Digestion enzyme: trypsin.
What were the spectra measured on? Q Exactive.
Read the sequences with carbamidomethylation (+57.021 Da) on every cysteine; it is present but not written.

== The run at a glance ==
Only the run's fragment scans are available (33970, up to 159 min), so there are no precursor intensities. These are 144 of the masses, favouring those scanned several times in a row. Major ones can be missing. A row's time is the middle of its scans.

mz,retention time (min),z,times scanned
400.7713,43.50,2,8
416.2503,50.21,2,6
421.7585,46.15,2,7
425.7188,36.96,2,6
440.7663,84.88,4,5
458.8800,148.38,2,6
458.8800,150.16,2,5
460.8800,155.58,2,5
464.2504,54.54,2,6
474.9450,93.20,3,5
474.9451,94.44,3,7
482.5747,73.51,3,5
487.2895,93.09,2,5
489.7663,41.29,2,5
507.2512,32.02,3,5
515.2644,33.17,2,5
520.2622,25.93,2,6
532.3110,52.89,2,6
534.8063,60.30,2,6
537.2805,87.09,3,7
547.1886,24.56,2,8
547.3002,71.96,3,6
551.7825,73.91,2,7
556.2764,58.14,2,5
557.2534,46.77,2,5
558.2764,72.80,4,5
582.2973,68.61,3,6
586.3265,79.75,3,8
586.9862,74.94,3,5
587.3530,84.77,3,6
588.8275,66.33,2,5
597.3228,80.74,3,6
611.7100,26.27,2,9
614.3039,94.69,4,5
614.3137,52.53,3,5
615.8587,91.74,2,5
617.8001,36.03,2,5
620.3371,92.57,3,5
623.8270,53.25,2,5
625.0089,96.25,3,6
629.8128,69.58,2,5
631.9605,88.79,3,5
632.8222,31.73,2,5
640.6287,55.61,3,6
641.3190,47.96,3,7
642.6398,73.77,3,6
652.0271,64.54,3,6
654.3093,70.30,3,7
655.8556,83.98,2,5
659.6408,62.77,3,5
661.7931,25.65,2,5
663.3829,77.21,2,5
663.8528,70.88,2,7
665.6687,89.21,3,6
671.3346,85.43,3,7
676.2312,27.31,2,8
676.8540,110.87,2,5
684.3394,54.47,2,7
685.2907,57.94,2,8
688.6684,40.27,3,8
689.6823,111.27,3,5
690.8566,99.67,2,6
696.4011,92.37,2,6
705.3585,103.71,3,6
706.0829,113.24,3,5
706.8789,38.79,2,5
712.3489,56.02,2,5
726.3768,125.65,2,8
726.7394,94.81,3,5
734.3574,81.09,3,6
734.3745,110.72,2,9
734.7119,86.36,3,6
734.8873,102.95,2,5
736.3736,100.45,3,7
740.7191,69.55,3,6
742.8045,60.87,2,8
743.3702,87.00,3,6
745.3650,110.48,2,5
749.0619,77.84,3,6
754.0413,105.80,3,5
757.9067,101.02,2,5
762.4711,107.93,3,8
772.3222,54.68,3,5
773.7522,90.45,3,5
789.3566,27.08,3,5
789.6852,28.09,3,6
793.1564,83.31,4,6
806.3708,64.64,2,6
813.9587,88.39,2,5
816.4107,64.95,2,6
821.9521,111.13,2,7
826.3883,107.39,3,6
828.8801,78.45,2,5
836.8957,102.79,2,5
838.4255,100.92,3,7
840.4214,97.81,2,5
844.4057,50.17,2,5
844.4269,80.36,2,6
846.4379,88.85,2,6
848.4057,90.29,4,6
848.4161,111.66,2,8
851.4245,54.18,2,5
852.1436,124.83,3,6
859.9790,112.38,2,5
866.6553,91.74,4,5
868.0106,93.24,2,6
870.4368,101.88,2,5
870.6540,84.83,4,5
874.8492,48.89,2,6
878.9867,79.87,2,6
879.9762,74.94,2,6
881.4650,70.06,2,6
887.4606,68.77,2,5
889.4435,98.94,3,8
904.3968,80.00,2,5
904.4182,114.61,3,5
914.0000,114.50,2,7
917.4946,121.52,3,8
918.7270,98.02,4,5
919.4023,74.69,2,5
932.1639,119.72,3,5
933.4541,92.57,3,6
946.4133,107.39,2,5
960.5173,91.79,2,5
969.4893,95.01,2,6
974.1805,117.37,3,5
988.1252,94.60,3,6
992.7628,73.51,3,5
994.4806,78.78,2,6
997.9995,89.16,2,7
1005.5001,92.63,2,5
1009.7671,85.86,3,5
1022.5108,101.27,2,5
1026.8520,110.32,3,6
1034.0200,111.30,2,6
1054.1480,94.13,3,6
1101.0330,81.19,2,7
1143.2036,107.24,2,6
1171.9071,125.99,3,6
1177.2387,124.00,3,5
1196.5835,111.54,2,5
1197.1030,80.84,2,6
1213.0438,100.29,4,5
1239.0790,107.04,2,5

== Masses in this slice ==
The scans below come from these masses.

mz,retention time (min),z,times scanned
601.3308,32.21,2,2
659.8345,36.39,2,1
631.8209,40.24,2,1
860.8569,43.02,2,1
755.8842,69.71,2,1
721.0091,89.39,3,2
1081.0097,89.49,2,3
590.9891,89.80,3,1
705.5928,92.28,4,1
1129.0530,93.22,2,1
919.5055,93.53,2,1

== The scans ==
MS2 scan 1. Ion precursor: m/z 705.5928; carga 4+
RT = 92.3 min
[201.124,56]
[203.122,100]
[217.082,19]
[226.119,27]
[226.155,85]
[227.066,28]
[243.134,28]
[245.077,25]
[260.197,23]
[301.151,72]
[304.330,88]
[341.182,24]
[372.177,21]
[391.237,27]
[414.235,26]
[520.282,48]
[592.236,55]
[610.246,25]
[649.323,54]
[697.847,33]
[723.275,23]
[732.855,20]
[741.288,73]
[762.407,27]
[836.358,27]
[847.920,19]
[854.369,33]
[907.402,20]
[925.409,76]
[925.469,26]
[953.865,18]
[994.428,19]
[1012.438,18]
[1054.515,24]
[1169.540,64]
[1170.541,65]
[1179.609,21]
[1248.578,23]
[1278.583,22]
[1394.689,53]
Peptide matches: not identified

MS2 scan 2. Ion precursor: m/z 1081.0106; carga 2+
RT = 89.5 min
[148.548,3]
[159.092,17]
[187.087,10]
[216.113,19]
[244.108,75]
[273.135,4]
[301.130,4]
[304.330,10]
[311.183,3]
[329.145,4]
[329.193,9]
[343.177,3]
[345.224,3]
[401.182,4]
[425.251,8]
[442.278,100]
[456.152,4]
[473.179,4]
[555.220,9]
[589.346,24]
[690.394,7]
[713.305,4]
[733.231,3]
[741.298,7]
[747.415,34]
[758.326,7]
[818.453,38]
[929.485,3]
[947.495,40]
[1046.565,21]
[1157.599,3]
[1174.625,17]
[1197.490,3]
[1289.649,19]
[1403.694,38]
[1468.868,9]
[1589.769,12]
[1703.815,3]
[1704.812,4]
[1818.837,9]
Peptide matches:
1. GWVDNWNDQVEAGTFPGRI [0.99]
Peak labels: 159.092: immonium W, 216.113: a2, 244.108: b2, 273.135: int NW-28, 301.130: int NW, 311.183: int PGR, 329.145: int VDN, 343.177: b3, 345.224: y3, 401.182: int WVD, 425.251: y4-17, 442.278: y4, 555.220: b5-17, 589.346: y5, 690.394: y6, 741.298: b6-17, 747.415: y7, 758.326: b6, 818.453: y8, 929.485: y9-18, 947.495: y9, 1046.565: y10, 1157.599: y11-17, 1174.625: y11, 1197.490: b10-17, 1289.649: y12, 1403.694: y13, 1589.769: y14, 1703.815: y15, 1704.812: y15 M+1, 1818.837: y16

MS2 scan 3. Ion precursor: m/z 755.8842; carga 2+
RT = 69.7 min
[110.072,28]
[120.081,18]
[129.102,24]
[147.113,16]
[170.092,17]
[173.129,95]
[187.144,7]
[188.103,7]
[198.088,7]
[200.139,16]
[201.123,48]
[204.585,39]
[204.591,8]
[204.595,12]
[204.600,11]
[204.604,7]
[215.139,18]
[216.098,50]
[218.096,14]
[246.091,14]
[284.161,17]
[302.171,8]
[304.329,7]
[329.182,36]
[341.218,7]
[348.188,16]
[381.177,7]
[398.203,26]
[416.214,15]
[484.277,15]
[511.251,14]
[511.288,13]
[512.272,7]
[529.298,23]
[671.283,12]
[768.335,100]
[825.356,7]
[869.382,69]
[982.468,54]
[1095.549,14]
Peptide matches:
1. SITNLLTPCYSGGK [0.99]
Peak labels: 129.102: y1-18, 147.113: y1, 173.129: a2, 187.144: int IT-28, 188.103: int TN-28, 198.088: int TN-18, 201.123: b2, 215.139: int IT, 216.098: int TN, 284.161: b3-18, 302.171: b3, 329.182: int ITN, 341.218: int NLL, 348.188: y4, 398.203: b4-18, 416.214: b4, 511.251: y5, 511.288: b5-18, 512.272: b5-17, 529.298: b5, 671.283: y6, 768.335: y7, 869.382: y8, 982.468: y9, 1095.549: y10

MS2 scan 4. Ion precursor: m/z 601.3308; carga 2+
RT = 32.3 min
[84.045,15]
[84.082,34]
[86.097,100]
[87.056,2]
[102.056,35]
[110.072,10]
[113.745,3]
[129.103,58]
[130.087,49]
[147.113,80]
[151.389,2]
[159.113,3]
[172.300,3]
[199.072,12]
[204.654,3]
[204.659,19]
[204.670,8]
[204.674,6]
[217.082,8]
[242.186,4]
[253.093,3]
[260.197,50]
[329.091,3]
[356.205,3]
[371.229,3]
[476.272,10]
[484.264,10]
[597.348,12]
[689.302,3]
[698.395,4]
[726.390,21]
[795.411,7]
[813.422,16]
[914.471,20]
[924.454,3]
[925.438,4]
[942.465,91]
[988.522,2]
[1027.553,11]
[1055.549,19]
Peptide matches:
1. RAQQLESEIK [0.99]
Peak labels: 84.045: immonium E-18, 84.082: immonium K-17, 86.097: immonium L/I, 102.056: immonium E, 129.103: y1-18, 130.087: y1-17, 147.113: y1, 199.072: int ES-18, 217.082: int ES, 242.186: y2-18, 260.197: y2, 356.205: b3, 371.229: y3-18, 476.272: y4, 484.264: b4, 597.348: b5, 698.395: a6, 726.390: b6, 795.411: b7-18, 813.422: b7, 914.471: a8, 924.454: b8-18, 925.438: b8-17, 942.465: b8, 1027.553: y9-18, 1055.549: b9

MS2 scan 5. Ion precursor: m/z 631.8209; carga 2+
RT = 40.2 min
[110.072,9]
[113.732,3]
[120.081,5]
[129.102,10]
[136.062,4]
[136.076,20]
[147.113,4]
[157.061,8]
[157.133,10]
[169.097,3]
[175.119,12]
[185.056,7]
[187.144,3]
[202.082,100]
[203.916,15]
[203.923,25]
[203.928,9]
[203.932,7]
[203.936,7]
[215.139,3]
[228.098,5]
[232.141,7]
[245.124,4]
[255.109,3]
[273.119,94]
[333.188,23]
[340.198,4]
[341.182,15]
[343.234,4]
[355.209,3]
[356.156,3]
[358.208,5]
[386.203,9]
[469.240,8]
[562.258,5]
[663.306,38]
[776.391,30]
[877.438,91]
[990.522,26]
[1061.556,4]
Peptide matches:
1. SNAITITNDTGR [0.99]
Peak labels: 175.119: y1, 185.056: b2-17, 187.144: int IT-28, 202.082: b2, 215.139: int IT, 232.141: y2, 245.124: a3, 255.109: b3-18, 273.119: b3, 333.188: y3, 358.208: a4, 386.203: b4, 469.240: b5-18, 562.258: y5, 663.306: y6, 776.391: y7, 877.438: y8, 990.522: y9, 1061.556: y10

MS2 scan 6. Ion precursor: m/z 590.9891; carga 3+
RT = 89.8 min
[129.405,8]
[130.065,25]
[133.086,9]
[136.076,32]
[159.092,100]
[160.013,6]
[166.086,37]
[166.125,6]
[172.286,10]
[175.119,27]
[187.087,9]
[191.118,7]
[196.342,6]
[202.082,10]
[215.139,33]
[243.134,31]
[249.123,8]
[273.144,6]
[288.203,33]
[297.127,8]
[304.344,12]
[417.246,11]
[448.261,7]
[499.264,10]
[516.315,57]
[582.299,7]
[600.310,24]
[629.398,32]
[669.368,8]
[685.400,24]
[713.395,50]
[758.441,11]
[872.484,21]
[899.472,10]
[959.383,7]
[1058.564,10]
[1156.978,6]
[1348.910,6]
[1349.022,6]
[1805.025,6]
Peptide matches:
1. RENVTLWNELVELR [0.99]
Peak labels: 159.092: immonium W, 175.119: y1, 215.139: int TL, 243.134: int EL, 288.203: y2, 417.246: y3, 499.264: b4, 516.315: y4, 582.299: b5-18, 600.310: b5, 629.398: y5, 685.400: a6, 713.395: b6, 758.441: y6, 872.484: y7, 899.472: b7, 1058.564: y8

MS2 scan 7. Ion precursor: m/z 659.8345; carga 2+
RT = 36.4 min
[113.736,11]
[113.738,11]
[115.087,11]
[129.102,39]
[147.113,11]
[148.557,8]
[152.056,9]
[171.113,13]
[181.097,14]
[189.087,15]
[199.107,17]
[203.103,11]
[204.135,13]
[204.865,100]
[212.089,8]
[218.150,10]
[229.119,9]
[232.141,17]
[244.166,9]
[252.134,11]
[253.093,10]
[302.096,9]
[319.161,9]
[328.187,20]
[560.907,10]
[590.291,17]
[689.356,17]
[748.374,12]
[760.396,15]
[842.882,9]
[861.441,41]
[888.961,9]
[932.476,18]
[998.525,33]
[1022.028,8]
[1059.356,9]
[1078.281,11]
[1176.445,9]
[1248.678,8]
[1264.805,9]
Peptide matches:
1. TSPTATAVVSGDGR [0.99]
Peak labels: 189.087: b2, 232.141: y2, 590.291: y6, 689.356: y7, 760.396: y8, 861.441: y9, 932.476: y10

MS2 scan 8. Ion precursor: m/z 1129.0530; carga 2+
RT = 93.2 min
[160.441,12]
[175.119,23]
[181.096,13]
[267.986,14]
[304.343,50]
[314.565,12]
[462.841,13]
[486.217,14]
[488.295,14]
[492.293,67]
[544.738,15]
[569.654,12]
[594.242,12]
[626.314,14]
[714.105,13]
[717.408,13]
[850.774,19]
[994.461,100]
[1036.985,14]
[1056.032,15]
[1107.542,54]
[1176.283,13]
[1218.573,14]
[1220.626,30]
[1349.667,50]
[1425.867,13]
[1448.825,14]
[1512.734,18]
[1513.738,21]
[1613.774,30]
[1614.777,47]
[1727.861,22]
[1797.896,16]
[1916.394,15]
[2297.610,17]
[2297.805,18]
Peptide matches:
1. AATSEALTYEIISGNEDGLFR [0.90]
Peak labels: 175.119: y1, 492.293: y4, 626.314: b7-18, 994.461: y9, 1107.542: y10, 1220.626: y11, 1349.667: y12, 1512.734: y13, 1513.738: y13 M+1, 1613.774: y14, 1614.777: y14 M+1, 1797.896: y16

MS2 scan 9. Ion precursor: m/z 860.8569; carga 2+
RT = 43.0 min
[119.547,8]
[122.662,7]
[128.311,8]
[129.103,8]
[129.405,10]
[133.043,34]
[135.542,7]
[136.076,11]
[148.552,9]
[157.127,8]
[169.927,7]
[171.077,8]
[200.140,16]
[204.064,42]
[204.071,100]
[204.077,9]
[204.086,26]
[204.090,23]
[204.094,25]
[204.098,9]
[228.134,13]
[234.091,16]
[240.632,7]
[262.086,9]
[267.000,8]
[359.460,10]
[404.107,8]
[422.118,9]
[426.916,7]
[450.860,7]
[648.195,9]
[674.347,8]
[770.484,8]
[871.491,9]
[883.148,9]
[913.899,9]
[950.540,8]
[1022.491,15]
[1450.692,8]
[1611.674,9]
Peptide matches:
1. CTCYNGYQLQNDGK [0.90]
Peak labels: 129.103: y1-18, 133.043: a1, 136.076: immonium Y, 234.091: a2, 262.086: b2, 404.107: b3-18, 422.118: b3, 674.347: y6, 1022.491: y9

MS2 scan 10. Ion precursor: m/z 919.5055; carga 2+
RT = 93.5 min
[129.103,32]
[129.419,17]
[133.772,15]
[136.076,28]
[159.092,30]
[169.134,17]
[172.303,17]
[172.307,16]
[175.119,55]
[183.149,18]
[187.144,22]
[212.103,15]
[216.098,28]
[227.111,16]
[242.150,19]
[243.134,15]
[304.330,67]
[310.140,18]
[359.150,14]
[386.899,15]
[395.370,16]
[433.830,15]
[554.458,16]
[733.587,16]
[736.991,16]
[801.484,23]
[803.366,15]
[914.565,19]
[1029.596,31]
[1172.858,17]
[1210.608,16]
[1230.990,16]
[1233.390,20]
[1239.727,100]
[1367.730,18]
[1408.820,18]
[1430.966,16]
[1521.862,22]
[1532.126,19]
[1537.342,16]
Peptide matches:
1. SQTGGPAPIDLATIDILR [0.90]
Peak labels: 175.119: y1, 212.103: int GGP, 216.098: b2, 801.484: y7, 914.565: y8, 1029.596: y9, 1239.727: y11, 1521.862: y15

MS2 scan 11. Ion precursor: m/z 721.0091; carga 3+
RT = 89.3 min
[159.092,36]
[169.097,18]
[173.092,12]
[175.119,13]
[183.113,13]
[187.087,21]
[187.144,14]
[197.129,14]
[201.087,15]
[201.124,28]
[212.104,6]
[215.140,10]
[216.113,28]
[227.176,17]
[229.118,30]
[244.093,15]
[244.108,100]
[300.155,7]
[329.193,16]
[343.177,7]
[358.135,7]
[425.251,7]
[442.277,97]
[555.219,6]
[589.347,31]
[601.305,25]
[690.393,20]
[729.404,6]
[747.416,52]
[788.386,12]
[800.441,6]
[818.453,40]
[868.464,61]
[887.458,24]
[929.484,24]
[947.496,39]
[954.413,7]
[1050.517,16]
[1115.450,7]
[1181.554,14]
The same neutral mass as scan 2, at another charge and at about the same time. The peaks in common include scan 2's b2, b3, y4, y5, y6, y7, y8 and y9.
Peptide matches:
1. GWVDNWNDQVEAGTFPGRI [0.99]
Peak labels: 159.092: immonium W, 173.092: int EA-28, 201.087: int EA, 201.124: int VE-28, 216.113: a2, 229.118: int VE, 244.093: int DQ, 244.108: b2, 300.155: int VEA, 343.177: b3, 358.135: int NDQ, 425.251: y4-17, 442.277: y4, 555.219: b5-17, 589.347: y5, 690.393: y6, 729.404: y7-18, 747.416: y7, 800.441: y8-18, 818.453: y8, 929.484: y9-18, 947.496: y9, 1115.450: b9

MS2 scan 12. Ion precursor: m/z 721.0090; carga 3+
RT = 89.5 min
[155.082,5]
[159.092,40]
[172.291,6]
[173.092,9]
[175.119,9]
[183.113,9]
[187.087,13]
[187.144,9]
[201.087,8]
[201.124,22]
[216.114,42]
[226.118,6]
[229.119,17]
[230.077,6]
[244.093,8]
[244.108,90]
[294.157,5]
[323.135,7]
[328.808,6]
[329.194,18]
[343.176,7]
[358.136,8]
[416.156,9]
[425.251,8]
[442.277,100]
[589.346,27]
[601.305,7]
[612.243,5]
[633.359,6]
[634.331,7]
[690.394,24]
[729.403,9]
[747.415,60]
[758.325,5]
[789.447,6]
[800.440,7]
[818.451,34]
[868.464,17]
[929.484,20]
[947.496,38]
The same precursor as scan 11 and at about the same time. Recurring here: scan 11's b2, b3, y4, y5, y6, y7, y8 and y9.
Peptide matches:
1. GWVDNWNDQVEAGTFPGRI [0.99]
Peak labels: 155.082: int PG, 159.092: immonium W, 173.092: int EA-28, 201.087: int EA, 201.124: int VE-28, 216.114: a2, 229.119: int VE, 230.077: int DN, 244.093: int DQ, 244.108: b2, 343.176: b3, 358.136: int NDQ, 416.156: int DNW, 425.251: y4-17, 442.277: y4, 589.346: y5, 690.394: y6, 729.403: y7-18, 747.415: y7, 758.325: b6, 800.440: y8-18, 818.451: y8, 929.484: y9-18, 947.496: y9

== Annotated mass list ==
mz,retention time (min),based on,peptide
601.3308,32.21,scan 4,RAQQLESEIK
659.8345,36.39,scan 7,TSPTATAVVSGDGR
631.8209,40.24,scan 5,SNAITITNDTGR
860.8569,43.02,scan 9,CTCYNGYQLQNDGK
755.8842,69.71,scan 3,SITNLLTPCYSGGK
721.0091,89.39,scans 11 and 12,GWVDNWNDQVEAGTFPGRI
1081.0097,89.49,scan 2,GWVDNWNDQVEAGTFPGRI
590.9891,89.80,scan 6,RENVTLWNELVELR
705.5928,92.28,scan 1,unassigned
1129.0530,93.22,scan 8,AATSEALTYEIISGNEDGLFR
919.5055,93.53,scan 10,SQTGGPAPIDLATIDILR